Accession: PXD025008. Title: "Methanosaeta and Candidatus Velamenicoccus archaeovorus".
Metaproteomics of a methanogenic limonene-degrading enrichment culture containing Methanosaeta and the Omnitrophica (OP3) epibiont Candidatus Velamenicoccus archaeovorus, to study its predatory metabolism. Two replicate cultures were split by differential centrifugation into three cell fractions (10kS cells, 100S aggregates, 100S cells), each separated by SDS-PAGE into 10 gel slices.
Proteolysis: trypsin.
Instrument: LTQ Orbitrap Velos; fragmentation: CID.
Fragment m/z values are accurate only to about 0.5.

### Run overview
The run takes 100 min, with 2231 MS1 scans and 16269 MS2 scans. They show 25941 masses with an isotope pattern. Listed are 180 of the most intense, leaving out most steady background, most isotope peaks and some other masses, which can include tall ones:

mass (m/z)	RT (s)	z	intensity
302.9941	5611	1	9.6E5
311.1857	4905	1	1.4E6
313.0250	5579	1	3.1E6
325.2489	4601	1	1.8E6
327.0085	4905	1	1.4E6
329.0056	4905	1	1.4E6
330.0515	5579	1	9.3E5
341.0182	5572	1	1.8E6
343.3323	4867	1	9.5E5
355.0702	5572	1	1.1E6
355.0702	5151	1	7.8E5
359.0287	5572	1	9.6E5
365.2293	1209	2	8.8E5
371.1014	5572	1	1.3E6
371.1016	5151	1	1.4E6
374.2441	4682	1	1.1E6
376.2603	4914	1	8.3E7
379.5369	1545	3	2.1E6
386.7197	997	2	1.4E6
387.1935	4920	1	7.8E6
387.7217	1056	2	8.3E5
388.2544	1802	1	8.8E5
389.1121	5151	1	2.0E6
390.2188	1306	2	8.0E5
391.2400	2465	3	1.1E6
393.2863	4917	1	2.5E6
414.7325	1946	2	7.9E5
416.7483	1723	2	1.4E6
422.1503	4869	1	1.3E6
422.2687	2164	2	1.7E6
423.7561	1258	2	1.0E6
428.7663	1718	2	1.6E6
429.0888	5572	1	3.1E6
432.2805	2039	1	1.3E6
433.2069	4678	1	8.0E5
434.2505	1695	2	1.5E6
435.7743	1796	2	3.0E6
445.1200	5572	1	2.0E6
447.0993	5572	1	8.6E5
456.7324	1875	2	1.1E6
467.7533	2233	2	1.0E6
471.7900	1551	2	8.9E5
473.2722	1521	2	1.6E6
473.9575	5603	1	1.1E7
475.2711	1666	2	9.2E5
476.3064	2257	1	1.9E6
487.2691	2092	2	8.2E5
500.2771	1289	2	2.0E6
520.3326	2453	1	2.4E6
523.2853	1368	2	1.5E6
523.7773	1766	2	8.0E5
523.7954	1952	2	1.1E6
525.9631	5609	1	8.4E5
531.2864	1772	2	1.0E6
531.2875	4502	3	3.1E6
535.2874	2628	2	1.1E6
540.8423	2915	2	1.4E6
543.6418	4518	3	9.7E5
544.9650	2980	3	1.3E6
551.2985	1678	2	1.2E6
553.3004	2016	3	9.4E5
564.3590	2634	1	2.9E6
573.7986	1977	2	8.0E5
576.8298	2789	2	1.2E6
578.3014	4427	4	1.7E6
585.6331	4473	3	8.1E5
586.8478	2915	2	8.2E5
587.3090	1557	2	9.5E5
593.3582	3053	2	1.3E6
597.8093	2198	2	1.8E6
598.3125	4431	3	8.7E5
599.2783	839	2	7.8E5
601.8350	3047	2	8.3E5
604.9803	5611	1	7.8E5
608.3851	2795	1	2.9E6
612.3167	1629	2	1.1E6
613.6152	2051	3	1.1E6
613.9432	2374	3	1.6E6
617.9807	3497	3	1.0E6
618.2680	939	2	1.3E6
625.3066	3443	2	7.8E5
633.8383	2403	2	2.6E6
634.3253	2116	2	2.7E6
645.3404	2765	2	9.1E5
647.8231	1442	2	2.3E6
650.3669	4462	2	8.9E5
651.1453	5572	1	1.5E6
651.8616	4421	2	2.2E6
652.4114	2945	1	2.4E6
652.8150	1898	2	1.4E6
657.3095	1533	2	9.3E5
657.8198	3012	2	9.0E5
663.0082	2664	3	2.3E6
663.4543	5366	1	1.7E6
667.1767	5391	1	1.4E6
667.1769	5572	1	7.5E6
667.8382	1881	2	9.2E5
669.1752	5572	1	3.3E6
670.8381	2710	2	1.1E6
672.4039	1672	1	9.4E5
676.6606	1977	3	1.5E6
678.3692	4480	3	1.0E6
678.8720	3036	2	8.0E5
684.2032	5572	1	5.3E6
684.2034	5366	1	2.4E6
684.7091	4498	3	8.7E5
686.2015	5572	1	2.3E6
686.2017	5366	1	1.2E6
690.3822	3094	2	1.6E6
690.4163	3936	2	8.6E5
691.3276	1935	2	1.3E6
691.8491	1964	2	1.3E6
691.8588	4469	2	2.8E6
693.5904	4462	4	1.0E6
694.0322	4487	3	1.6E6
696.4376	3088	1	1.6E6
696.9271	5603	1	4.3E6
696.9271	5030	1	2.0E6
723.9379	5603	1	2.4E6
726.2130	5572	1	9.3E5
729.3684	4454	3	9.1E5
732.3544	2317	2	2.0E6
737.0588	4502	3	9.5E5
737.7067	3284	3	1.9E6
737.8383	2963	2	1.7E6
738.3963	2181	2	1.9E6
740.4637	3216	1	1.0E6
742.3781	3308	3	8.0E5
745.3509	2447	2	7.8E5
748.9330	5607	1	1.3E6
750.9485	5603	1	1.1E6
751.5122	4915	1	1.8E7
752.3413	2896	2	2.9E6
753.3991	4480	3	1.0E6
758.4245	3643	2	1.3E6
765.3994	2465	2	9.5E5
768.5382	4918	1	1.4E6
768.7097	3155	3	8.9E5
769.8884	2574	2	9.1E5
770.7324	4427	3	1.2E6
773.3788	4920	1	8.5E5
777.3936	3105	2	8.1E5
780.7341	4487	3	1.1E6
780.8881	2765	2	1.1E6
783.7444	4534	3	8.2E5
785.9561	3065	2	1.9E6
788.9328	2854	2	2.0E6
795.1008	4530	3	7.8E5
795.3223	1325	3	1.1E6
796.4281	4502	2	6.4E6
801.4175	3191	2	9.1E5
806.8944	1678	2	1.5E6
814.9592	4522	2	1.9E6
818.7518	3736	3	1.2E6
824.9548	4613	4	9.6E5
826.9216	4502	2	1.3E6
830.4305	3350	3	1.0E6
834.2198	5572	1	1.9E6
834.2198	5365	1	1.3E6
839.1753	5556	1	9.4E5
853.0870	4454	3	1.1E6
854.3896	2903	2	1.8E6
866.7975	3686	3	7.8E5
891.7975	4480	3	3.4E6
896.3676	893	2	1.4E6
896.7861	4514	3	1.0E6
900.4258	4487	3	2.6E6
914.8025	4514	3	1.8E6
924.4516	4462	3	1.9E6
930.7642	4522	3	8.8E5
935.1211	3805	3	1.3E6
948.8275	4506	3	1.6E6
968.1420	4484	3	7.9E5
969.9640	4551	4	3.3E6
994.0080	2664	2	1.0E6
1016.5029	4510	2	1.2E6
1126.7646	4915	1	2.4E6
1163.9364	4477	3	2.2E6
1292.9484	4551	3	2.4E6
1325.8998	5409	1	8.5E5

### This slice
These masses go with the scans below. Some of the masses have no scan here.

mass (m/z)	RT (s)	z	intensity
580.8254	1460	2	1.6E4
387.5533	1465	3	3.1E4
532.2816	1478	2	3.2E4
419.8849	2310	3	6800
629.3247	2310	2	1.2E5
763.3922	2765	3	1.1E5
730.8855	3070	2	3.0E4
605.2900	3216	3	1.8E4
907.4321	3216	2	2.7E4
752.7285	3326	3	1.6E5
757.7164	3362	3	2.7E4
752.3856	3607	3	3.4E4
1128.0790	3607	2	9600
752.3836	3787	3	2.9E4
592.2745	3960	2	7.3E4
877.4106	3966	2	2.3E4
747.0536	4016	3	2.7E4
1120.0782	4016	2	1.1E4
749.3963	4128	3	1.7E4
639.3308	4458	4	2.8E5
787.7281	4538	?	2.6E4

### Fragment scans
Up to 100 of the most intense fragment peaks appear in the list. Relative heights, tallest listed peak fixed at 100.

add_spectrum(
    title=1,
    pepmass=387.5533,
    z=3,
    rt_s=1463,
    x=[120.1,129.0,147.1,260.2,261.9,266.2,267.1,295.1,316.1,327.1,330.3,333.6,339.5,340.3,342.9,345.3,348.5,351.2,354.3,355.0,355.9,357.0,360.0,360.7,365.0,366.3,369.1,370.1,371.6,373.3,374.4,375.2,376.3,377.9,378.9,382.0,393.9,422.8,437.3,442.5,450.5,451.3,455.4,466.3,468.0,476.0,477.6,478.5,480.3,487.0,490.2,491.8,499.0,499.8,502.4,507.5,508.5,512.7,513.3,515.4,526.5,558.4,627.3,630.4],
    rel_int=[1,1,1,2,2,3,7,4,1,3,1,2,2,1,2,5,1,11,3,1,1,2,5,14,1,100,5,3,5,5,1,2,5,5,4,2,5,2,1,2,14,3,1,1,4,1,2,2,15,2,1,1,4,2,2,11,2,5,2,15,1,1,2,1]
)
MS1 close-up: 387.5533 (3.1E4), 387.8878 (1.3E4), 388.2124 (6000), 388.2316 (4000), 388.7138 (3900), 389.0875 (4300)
Ions assigned:
* 260.2 = y2
* 373.3 = y3
* 393.9 = y6 2+
* 450.5 = y7 2+
* 507.5 = y8 2+
* 375.2 = b3
* 266.2 = b4 2+
* 374.4 = y3 isotope
Candidate sequences:
1. M(ox)NIRQEILK (prob. 99%)

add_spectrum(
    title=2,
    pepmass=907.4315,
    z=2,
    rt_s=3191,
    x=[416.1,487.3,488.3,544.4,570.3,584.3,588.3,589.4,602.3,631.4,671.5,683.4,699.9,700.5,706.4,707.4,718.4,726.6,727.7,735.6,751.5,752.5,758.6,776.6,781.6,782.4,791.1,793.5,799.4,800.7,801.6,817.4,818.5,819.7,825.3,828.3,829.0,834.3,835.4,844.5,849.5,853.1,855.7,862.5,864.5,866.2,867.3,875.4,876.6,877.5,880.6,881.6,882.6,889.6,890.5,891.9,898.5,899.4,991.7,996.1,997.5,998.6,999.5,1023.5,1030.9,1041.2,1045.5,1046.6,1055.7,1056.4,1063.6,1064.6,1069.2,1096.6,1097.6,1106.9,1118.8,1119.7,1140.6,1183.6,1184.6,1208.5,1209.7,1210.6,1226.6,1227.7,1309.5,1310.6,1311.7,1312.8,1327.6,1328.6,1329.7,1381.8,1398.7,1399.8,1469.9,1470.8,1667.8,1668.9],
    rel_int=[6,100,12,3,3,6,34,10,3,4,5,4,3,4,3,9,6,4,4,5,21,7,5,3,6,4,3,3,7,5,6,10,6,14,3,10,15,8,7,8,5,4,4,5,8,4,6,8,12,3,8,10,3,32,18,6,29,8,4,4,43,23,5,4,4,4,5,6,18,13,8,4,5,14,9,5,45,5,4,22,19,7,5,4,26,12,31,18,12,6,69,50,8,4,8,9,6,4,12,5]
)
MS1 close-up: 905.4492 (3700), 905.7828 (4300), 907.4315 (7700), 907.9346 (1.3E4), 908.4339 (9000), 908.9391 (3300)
Ions assigned:
* 487.3 = y4
* 588.3 = y5
* 751.5 = y6
* 997.5 = y8
* 1096.6 = y9
* 1183.6 = y10
* 1311.7 = y11
* 1398.7 = y12
* 699.9 = y12 2+
* 828.3 = y14 2+
* 631.4 = b6
* 718.4 = b7
* 817.4 = b8
* 1063.6 = b10
* 1226.6 = b11
* 1327.6 = b12
* 1667.8 = b15
* 570.3 = y5-H2O
* 799.4 = b8-H2O
* 1045.5 = b10-H2O
* 1208.5 = b11-H2O
* 1309.5 = b12-H2O
* 488.3 = y4 isotope
* 589.4 = y5 isotope
* 752.5 = y6 isotope
* 818.5 = b8 isotope
* 998.6 = y8 isotope
* 1064.6 = b10 isotope
* 1097.6 = y9 isotope
* 1184.6 = y10 isotope
* 1227.7 = b11 isotope
* 1312.8 = y11 isotope
* 1328.6 = b12 isotope
* 1668.9 = b15 isotope
Candidate sequences:
1. SAWASQSVVM(ox)YTPGWK (prob. 99%)

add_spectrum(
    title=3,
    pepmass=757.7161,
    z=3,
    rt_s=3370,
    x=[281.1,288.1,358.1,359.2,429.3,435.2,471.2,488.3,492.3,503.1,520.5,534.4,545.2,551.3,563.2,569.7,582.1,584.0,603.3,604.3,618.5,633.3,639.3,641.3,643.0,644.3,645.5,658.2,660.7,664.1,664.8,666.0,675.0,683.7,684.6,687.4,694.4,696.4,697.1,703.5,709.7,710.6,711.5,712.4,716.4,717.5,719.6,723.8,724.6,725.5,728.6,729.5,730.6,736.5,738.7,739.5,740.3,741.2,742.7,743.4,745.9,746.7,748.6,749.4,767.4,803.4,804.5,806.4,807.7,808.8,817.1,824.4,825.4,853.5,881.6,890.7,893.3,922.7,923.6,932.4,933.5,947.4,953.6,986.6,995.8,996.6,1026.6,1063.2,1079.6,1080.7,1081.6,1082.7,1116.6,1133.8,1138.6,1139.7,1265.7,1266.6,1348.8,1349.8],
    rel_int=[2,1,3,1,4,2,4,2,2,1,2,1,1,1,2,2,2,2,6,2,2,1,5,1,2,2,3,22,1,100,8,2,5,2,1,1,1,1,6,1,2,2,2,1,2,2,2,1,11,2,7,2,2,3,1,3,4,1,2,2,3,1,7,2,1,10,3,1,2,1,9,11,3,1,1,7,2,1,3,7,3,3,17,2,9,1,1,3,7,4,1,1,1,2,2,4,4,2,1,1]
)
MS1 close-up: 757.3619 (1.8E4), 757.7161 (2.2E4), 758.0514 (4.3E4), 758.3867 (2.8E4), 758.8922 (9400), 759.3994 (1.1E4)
Ions assigned:
* 824.4 = y7
* 923.6 = y8
* 645.5 = y11 2+
* 817.1 = y14 2+
* 890.7 = y15 2+
* 995.8 = y17 2+
* 664.1 = y17 3+
* 639.3 = b6
* 675.0 = b12 2+
* 724.6 = b13 2+
* 803.4 = b15 2+
* 1063.2 = b19 2+
* 658.2 = y17-H2O 3+
* 825.4 = y7 isotope
Candidate sequences:
1. (pyro)-QAVPLM(ox)ITERPLVGTDM(ox)EQK (prob. 99%)

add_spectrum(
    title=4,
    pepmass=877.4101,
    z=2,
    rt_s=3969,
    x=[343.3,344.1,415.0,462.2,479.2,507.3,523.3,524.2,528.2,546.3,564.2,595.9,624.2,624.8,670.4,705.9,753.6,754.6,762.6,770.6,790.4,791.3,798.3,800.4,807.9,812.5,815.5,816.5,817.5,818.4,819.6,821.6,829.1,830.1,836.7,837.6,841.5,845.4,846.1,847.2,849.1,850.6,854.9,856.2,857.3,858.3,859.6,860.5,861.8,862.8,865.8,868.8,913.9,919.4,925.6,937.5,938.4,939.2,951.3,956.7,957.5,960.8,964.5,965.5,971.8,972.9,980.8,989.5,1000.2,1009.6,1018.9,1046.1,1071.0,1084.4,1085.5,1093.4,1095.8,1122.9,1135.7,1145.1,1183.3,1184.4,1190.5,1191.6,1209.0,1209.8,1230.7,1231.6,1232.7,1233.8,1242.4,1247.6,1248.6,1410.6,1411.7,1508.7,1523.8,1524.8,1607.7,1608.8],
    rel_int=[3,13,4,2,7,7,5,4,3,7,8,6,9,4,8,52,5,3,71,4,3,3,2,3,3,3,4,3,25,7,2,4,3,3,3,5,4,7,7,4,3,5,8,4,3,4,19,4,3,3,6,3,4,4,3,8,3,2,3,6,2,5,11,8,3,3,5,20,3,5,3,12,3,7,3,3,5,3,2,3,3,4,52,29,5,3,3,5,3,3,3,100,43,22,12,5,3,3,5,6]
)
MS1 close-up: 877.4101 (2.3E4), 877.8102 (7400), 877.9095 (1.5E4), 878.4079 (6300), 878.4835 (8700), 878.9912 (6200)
Ions assigned:
* 523.3 = y4
* 670.4 = y5
* 817.5 = y6
* 964.5 = y7
* 1190.5 = y9
* 1247.6 = y10
* 624.2 = y10 2+
* 1410.6 = y11
* 705.9 = y11 2+
* 1523.8 = y12
* 762.6 = y12 2+
* 344.1 = b3
* 507.3 = b4
* 564.2 = b5
* 790.4 = b7
* 937.5 = b8
* 1084.4 = b9
* 1231.6 = b10
* 1508.7 = b12
* 1607.7 = b13
* 800.4 = y6-NH3
* 546.3 = b5-H2O
* 919.4 = b8-H2O
* 479.2 = a4
* 818.4 = y6 isotope
* 938.4 = b8 isotope
* 965.5 = y7 isotope
* 1085.5 = b9 isotope
* 1191.6 = y9 isotope
* 1232.7 = b10 isotope
* 1248.6 = y10 isotope
* 1411.7 = y11 isotope
* 1524.8 = y12 isotope
* 1608.8 = b13 isotope
Candidate sequences:
1. TELYGPEFFM(ox)NYVK (prob. 99%)

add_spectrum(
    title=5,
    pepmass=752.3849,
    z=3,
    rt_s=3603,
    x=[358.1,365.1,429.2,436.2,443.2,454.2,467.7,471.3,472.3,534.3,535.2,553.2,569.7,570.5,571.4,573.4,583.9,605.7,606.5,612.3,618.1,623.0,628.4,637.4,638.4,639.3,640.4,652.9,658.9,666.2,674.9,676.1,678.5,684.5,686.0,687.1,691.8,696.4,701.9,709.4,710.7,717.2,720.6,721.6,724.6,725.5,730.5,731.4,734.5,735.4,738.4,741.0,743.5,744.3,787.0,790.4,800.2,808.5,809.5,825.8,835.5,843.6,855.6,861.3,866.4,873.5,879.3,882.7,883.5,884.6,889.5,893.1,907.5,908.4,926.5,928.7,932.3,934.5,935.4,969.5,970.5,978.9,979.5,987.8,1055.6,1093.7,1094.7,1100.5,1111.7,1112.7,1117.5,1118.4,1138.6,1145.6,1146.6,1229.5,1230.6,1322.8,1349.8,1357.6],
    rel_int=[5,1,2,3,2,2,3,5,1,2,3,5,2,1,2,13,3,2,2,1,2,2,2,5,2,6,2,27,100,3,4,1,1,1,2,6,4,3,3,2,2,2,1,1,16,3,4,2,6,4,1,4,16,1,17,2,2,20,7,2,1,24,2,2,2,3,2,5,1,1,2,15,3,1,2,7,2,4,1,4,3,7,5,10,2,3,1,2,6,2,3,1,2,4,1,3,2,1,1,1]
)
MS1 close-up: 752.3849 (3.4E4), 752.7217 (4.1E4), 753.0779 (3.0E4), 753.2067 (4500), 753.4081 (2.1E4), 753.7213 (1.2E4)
Relative to scan 3, the neutral mass is about 15.99 Da lighter. The peaks in common include that scan's b6, b12 2+ and b13 2+. Moved by the same mass, divided by the ion's charge: that scan's y7 to 808.5, y8 to 907.5, y11 2+ to 637.4, y15 2+ to 882.7, y17 2+ to 987.8.
Ions assigned:
* 535.2 = y4
* 808.5 = y7
* 907.5 = y8
* 1117.5 = y10
* 637.4 = y11 2+
* 701.9 = y12 2+
* 882.7 = y15 2+
* 987.8 = y17 2+
* 658.9 = y17 3+
* 639.3 = b6
* 1138.6 = b10
* 674.9 = b12 2+
* 724.6 = b13 2+
* 743.5 = y13-H2O 2+
* 652.9 = y17-H2O 3+
* 640.4 = b6 isotope
* 809.5 = y7 isotope
* 908.4 = y8 isotope
* 1118.4 = y10 isotope
Candidate sequences:
1. (pyro)-QAVPLM(ox)ITERPLVGTDMEQK (prob. 99%)

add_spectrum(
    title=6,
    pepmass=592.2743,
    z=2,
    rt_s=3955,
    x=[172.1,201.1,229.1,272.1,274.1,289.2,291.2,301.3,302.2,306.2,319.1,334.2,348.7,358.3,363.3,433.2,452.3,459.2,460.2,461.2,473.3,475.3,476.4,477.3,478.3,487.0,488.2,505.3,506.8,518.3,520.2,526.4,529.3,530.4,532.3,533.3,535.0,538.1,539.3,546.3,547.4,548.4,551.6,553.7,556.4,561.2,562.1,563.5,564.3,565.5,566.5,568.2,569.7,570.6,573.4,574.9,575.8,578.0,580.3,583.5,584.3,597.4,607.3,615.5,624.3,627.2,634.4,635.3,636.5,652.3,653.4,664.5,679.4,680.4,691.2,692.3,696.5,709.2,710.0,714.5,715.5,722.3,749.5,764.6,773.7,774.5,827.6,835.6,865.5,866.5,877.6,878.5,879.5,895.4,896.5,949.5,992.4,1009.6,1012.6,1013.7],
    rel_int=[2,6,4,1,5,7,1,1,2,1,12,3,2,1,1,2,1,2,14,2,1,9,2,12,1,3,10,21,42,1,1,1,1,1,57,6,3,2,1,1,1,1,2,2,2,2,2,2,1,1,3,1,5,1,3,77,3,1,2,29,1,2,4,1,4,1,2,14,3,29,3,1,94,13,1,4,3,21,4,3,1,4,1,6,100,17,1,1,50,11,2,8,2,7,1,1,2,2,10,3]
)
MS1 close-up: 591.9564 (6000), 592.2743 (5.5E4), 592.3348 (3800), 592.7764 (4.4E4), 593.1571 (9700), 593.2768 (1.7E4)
Ions assigned:
* 289.2 = y2
* 475.3 = y3
* 532.3 = y4
* 679.4 = y5
* 865.5 = y6
* 1012.6 = y7
* 506.8 = y7 2+
* 319.1 = b3
* 505.3 = b4
* 652.3 = b5
* 895.4 = b7
* 1009.6 = b8
* 488.2 = b4-NH3
* 635.3 = b5-NH3
* 692.3 = b6-NH3
* 878.5 = b7-NH3
* 477.3 = a4
* 624.3 = a5
* 583.5 = precursor-H2O 2+
* 476.4 = y3 isotope
* 533.3 = y4 isotope
* 636.5 = b5-NH3 isotope
* 653.4 = b5 isotope
* 680.4 = y5 isotope
* 866.5 = y6 isotope
* 879.5 = b7-NH3 isotope
* 896.5 = b7 isotope
* 1013.7 = y7 isotope
Candidate sequences:
1. GNFWFGWNR (prob. 99%)

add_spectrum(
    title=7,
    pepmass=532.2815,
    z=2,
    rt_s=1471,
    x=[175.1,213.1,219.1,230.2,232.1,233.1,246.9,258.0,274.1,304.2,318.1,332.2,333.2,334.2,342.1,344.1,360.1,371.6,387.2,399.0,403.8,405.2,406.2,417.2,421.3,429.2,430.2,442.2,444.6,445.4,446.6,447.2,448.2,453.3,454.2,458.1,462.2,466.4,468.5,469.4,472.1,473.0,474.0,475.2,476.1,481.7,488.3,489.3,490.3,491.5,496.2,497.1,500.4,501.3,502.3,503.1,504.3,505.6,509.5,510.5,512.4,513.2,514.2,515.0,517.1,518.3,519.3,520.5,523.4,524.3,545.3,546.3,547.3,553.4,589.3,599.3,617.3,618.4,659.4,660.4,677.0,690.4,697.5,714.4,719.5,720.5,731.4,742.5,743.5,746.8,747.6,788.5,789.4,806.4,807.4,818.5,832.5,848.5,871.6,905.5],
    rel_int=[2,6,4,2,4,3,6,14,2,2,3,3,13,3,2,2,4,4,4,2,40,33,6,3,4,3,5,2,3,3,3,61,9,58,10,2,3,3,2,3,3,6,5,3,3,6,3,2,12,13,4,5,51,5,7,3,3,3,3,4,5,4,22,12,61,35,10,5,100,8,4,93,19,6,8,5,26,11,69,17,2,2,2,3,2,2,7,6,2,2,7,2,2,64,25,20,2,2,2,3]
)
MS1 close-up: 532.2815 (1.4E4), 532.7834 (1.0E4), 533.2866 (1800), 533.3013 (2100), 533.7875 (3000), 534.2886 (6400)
Ions assigned:
* 175.1 = y1
* 232.1 = y2
* 333.2 = y3
* 447.2 = y4
* 546.3 = y5
* 659.4 = y6
* 806.4 = y7
* 403.8 = y7 2+
* 905.5 = y8
* 453.3 = y8 2+
* 258.0 = b3
* 405.2 = b4
* 617.3 = b6
* 731.4 = b7
* 832.5 = b8
* 429.2 = y4-H2O
* 430.2 = y4-NH3
* 387.2 = b4-H2O
* 599.3 = b6-H2O
* 230.2 = a3
* 490.3 = a5
* 523.4 = precursor-H2O 2+
* 406.2 = b4 isotope
* 448.2 = y4 isotope
* 547.3 = y5 isotope
* 618.4 = b6 isotope
* 660.4 = y6 isotope
* 807.4 = y7 isotope
Candidate sequences:
1. TGVM(ox)IVNTGR (prob. 99%)

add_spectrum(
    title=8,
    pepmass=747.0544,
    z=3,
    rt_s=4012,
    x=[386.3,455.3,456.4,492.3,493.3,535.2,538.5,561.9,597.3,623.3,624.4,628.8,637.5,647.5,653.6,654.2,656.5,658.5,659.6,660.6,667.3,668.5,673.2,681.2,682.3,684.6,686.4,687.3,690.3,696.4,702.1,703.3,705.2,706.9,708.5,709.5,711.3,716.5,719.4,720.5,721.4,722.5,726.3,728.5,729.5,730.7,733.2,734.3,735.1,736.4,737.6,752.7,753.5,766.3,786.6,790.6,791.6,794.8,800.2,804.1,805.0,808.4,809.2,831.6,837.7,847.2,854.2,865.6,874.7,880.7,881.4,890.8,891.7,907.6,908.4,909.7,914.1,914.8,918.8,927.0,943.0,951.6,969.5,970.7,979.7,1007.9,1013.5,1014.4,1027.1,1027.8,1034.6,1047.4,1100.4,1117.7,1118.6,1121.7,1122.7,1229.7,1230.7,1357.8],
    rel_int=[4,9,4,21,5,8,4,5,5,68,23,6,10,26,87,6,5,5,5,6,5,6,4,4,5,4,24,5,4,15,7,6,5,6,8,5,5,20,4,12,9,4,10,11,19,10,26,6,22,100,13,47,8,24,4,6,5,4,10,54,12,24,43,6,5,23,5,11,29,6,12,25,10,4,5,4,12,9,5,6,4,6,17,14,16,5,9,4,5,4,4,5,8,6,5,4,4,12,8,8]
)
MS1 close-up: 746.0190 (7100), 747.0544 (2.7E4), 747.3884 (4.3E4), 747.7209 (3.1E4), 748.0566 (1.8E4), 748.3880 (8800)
Against scan 5, the neutral mass is about 15.99 Da lighter. Shared peaks include that scan's y4, y7, y10, y11 2+ and y12 2+. Moved by the same mass, divided by the ion's charge: scan 5's b6 to 623.3, b13 2+ to 716.5, y15 2+ to 874.7, y17 2+ to 979.7, y17 3+ to 653.6.
Ions assigned:
* 535.2 = y4
* 808.4 = y7
* 1117.7 = y10
* 637.5 = y11 2+
* 702.1 = y12 2+
* 752.7 = y13 2+
* 809.2 = y14 2+
* 874.7 = y15 2+
* 979.7 = y17 2+
* 653.6 = y17 3+
* 686.4 = y18 3+
* 492.3 = b5
* 623.3 = b6
* 736.4 = b7
* 561.9 = b10 2+
* 716.5 = b13 2+
* 386.3 = y3-H2O
* 800.2 = y14-H2O 2+
* 865.6 = y15-H2O 2+
* 493.3 = b5 isotope
* 624.4 = b6 isotope
* 737.6 = b7 isotope
* 1118.6 = y10 isotope
Candidate sequences:
1. (pyro)-QAVPLMITERPLVGTDMEQK (prob. 99%)

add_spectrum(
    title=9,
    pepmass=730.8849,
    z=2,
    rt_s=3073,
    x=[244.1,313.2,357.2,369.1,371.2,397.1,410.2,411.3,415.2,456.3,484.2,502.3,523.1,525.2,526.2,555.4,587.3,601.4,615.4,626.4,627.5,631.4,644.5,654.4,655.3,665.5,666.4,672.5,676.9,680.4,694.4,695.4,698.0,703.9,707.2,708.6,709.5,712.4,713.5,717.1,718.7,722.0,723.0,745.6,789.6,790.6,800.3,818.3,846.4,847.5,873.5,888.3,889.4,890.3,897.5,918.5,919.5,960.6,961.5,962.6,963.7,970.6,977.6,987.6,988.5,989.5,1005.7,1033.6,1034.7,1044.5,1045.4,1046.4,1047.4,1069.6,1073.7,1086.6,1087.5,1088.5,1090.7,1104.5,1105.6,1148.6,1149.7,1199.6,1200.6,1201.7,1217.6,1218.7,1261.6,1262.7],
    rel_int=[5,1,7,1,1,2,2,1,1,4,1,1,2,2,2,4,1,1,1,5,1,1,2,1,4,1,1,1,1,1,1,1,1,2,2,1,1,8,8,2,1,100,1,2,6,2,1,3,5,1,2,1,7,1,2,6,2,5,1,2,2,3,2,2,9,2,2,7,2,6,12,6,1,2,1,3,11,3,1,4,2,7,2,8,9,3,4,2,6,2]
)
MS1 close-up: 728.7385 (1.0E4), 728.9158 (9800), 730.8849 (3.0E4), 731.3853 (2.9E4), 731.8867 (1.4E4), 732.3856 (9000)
Ions assigned:
* 244.1 = y2
* 357.2 = y3
* 456.3 = y4
* 555.4 = y5
* 626.4 = y6
* 789.6 = y7
* 918.5 = y8
* 1033.6 = y9
* 1148.6 = y10
* 1261.6 = y11
* 1104.5 = b10
* 1217.6 = b11
* 655.3 = b6-NH3
* 818.3 = b7-NH3
* 889.4 = b8-NH3
* 988.5 = b9-NH3
* 1086.6 = b10-H2O
* 1087.5 = b10-NH3
* 1199.6 = b11-H2O
* 1200.6 = b11-NH3
* 722.0 = precursor-H2O 2+
* 627.5 = y6 isotope
* 790.6 = y7 isotope
* 890.3 = b8-NH3 isotope
* 919.5 = y8 isotope
* 989.5 = b9-NH3 isotope
* 1034.7 = y9 isotope
* 1088.5 = b10-NH3 isotope
* 1105.6 = b10 isotope
* 1149.7 = y10 isotope
* 1201.7 = b11-NH3 isotope
* 1218.7 = b11 isotope
* 1262.7 = y11 isotope
Candidate sequences:
1. QALDDEYAVVIPK (prob. 99%)

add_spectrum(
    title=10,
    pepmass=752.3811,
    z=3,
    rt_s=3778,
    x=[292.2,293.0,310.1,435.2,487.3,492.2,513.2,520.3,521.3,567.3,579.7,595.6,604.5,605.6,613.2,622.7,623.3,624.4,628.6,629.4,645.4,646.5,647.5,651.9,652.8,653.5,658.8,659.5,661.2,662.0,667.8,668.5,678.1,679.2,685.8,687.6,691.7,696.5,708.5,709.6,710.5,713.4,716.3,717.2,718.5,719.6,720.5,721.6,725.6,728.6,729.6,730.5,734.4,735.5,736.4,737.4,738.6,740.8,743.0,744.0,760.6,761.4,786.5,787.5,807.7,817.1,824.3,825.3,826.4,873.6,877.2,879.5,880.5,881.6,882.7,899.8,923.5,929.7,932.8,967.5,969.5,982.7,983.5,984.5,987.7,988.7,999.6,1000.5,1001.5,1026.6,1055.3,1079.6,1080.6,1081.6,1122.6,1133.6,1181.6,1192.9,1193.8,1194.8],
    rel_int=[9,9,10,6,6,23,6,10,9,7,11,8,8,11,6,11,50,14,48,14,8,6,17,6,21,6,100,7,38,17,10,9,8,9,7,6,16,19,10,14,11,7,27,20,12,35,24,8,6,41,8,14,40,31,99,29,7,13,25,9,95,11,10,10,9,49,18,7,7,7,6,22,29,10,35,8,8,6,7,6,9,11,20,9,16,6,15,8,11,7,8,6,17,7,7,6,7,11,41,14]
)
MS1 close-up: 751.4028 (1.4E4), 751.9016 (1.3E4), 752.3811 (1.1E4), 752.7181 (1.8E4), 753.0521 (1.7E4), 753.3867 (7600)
The same precursor as scan 5, but 3 min later. A modification may sit on another residue here, which would move the fragments between the two sites. Recurring here: that scan's y15 2+, y17 2+ and y17 3+.
Ions assigned:
* 824.3 = y7
* 923.5 = y8
* 1133.6 = y10
* 567.3 = y10 2+
* 645.4 = y11 2+
* 760.6 = y13 2+
* 817.1 = y14 2+
* 882.7 = y15 2+
* 987.7 = y17 2+
* 658.8 = y17 3+
* 492.2 = b5
* 623.3 = b6
* 736.4 = b7
* 1122.6 = b10
* 716.3 = b13 2+
* 1055.3 = b19 2+
* 624.4 = b6 isotope
* 737.4 = b7 isotope
* 825.3 = y7 isotope
Candidate sequences:
1. (pyro)-QAVPLMITERPLVGTDM(ox)EQK (prob. 95%)

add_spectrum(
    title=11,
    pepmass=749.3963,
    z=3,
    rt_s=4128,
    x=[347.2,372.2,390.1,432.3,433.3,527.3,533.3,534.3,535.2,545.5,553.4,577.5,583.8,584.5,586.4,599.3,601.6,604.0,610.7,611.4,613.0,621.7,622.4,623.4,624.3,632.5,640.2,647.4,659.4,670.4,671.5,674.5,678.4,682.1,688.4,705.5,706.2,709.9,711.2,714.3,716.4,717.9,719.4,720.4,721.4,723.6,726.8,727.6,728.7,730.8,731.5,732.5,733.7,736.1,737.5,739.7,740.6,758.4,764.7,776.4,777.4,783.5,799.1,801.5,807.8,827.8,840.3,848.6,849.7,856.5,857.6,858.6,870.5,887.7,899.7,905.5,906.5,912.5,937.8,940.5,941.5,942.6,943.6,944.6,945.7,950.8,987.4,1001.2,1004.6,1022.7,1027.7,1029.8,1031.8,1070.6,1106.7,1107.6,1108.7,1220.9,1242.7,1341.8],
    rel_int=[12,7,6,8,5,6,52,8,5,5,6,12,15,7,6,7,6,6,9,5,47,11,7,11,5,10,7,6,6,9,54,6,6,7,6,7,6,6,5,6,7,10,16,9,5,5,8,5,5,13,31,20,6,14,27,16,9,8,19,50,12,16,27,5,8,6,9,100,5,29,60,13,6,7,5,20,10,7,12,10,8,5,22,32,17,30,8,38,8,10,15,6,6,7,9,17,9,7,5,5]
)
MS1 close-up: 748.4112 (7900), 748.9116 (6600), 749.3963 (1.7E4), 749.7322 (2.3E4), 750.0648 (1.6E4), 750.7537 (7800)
Ions assigned:
* 347.2 = y3
* 533.3 = y4
* 632.5 = y5
* 719.4 = y6
* 776.4 = y7
* 905.5 = y8
* 1004.6 = y9
* 599.3 = b7
* 670.4 = b8
* 783.5 = b9
* 870.5 = b10
* 1070.6 = b12
* 586.4 = b13 2+
* 1242.7 = b14
* 621.7 = b14 2+
* 1341.8 = b15
* 671.5 = b15 2+
* 736.1 = b16 2+
* 764.7 = b17 2+
* 807.8 = b18 2+
* 857.6 = b19 2+
* 950.8 = b20 2+
* 1001.2 = b21 2+
* 758.4 = y7-H2O
* 943.6 = y19-H2O 2+
* 1022.7 = y21-H2O 2+
* 577.5 = b13-H2O 2+
* 613.0 = b14-H2O 2+
* 799.1 = b18-H2O 2+
* 848.6 = b19-H2O 2+
* 1027.7 = b22-H2O 2+
* 534.3 = y4 isotope
* 720.4 = y6 isotope
* 777.4 = y7 isotope
* 906.5 = y8 isotope
Candidate sequences:
1. LAASGQAALSTVTAVEGSVWTAR (prob. 99%)

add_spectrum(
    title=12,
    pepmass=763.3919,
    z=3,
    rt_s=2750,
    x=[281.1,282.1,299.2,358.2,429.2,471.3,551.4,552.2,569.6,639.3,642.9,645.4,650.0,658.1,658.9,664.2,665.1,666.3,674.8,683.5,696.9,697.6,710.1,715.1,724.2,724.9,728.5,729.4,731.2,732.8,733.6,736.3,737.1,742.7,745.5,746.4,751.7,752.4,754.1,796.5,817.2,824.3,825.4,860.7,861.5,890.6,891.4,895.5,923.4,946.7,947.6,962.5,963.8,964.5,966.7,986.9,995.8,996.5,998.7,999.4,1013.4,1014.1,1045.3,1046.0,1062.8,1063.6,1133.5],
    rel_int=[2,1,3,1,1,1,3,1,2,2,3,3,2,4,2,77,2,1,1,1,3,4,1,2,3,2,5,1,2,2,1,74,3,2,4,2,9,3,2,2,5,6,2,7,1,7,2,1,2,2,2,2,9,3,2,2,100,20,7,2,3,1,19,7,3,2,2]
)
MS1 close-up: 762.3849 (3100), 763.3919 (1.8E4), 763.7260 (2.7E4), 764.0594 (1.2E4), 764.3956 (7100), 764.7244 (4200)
Against scan 3, the neutral mass is about 17.03 Da heavier. Shared peaks include that scan's y7, y11 2+, y14 2+, y15 2+, y17 2+ and y17 3+.
Ions assigned:
* 551.4 = y4
* 824.3 = y7
* 645.4 = y11 2+
* 817.2 = y14 2+
* 890.6 = y15 2+
* 995.8 = y17 2+
* 664.2 = y17 3+
* 1045.3 = y18 2+
* 299.2 = b3
* 751.7 = y13-H2O 2+ or y13-NH3 2+
* 552.2 = y4 isotope
* 825.4 = y7 isotope
Candidate sequences:
1. QAVPLM(ox)ITERPLVGTDM(ox)EQK (prob. 99%)

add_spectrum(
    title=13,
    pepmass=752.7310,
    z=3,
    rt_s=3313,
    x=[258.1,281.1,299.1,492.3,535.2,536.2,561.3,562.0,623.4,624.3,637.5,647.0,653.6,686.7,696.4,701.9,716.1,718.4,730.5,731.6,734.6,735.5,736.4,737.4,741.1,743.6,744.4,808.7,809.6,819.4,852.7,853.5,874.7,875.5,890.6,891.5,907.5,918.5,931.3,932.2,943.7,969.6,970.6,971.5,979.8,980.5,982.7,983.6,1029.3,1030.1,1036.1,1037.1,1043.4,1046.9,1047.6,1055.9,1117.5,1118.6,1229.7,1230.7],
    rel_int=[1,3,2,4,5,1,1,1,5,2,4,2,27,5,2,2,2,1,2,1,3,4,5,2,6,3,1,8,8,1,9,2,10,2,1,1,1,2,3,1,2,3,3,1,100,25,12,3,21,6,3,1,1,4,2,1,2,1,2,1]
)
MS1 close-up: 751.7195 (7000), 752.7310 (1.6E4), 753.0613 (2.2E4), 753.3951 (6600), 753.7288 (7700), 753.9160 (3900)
Relative to scan 8, the neutral mass is about 17.03 Da heavier. Shared peaks include scan 8's y4, y10, y11 2+, y12 2+, y15 2+, y17 2+, y17 3+ and y18 3+.
Ions assigned:
* 535.2 = y4
* 1117.5 = y10
* 637.5 = y11 2+
* 701.9 = y12 2+
* 874.7 = y15 2+
* 931.3 = y16 2+
* 979.8 = y17 2+
* 653.6 = y17 3+
* 1029.3 = y18 2+
* 686.7 = y18 3+
* 299.1 = b3
* 743.6 = y13-H2O 2+
* 281.1 = b3-H2O
* 623.4 = b6-NH3
* 735.5 = b7-H2O
* 736.4 = b7-NH3
* 716.1 = b13-H2O 2+
* 852.7 = b16-H2O 2+
* 982.7 = b18-H2O 2+
* 536.2 = y4 isotope
* 624.3 = b6-NH3 isotope
* 737.4 = b7-NH3 isotope
* 1118.6 = y10 isotope
Candidate sequences:
1. QAVPLMITERPLVGTDMEQK (prob. 99%)

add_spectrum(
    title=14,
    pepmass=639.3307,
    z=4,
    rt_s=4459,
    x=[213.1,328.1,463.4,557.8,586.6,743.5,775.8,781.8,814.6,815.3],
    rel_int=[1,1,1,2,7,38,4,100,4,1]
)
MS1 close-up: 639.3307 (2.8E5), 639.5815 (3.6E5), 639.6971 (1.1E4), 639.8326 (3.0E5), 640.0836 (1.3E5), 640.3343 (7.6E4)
Ions assigned:
* 743.5 = y19 3+
* 781.8 = y20 3+
* 814.6 = y21 3+
* 213.1 = b2
* 328.1 = b3
Candidate sequences:
1. LVDPQDYLSVIKEEVRDYSSAK (prob. 60%)

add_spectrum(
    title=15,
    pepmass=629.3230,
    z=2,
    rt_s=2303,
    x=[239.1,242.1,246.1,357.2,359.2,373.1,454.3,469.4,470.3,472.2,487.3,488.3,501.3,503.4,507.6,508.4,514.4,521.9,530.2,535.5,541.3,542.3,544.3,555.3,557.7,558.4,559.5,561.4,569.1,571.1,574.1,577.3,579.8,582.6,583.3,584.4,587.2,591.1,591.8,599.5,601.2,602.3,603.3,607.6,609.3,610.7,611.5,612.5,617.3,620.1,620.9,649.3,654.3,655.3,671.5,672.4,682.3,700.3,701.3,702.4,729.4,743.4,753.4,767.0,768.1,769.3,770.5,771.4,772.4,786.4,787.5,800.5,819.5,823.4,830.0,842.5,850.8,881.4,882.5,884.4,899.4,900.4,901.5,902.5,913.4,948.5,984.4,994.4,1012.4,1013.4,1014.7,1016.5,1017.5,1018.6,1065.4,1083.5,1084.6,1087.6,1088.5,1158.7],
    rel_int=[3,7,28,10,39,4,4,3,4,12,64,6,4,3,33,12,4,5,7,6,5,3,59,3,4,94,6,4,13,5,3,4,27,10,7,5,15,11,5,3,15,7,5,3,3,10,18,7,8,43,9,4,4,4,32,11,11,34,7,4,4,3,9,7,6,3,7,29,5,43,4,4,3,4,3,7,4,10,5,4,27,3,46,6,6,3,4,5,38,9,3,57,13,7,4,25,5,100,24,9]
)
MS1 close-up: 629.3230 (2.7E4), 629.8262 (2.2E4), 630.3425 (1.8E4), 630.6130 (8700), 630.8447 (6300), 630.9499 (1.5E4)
Ions assigned:
* 246.1 = y2
* 359.2 = y3
* 487.3 = y4
* 558.4 = y5
* 671.5 = y6
* 786.4 = y7
* 901.5 = y8
* 1016.5 = y9
* 1087.6 = y10
* 544.3 = y10 2+
* 1158.7 = y11
* 579.8 = y11 2+
* 242.1 = b3
* 357.2 = b4
* 472.2 = b5
* 587.2 = b6
* 700.3 = b7
* 771.4 = b8
* 899.4 = b9
* 1012.4 = b10
* 1083.5 = b11
* 469.4 = y4-H2O
* 470.3 = y4-NH3
* 541.3 = y5-NH3
* 454.3 = b5-H2O
* 682.3 = b7-H2O
* 753.4 = b8-H2O
* 881.4 = b9-H2O
* 743.4 = a8
* 620.1 = precursor-H2O 2+
* 488.3 = y4 isotope
* 559.5 = y5 isotope
* 672.4 = y6 isotope
* 701.3 = b7 isotope
* 772.4 = b8 isotope
* 787.5 = y7 isotope
* 900.4 = b9 isotope
* 902.5 = y8 isotope
* 1013.4 = b10 isotope
* 1017.5 = y9 isotope
* 1084.6 = b11 isotope
* 1088.5 = y10 isotope
Candidate sequences:
1. VAADDDLAQIAR (prob. 99%)

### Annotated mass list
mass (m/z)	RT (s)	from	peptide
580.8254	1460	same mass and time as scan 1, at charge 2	M(ox)NIRQEILK
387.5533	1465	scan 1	M(ox)NIRQEILK
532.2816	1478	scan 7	TGVM(ox)IVNTGR
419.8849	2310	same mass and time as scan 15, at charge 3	VAADDDLAQIAR
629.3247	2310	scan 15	VAADDDLAQIAR
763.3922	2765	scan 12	QAVPLM(ox)ITERPLVGTDM(ox)EQK
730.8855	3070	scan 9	QALDDEYAVVIPK
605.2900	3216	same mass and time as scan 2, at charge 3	SAWASQSVVM(ox)YTPGWK
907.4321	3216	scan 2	SAWASQSVVM(ox)YTPGWK
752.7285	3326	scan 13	QAVPLMITERPLVGTDMEQK
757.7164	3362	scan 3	(pyro)-QAVPLM(ox)ITERPLVGTDM(ox)EQK
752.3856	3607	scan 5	(pyro)-QAVPLM(ox)ITERPLVGTDMEQK
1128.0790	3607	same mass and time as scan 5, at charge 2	(pyro)-QAVPLM(ox)ITERPLVGTDMEQK
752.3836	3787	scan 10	(pyro)-QAVPLMITERPLVGTDM(ox)EQK
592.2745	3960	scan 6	GNFWFGWNR
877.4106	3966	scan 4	TELYGPEFFM(ox)NYVK
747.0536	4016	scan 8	(pyro)-QAVPLMITERPLVGTDMEQK
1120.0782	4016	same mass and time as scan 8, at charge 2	(pyro)-QAVPLMITERPLVGTDMEQK
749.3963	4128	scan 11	LAASGQAALSTVTAVEGSVWTAR
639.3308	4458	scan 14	LVDPQDYLSVIKEEVRDYSSAK (uncertain)
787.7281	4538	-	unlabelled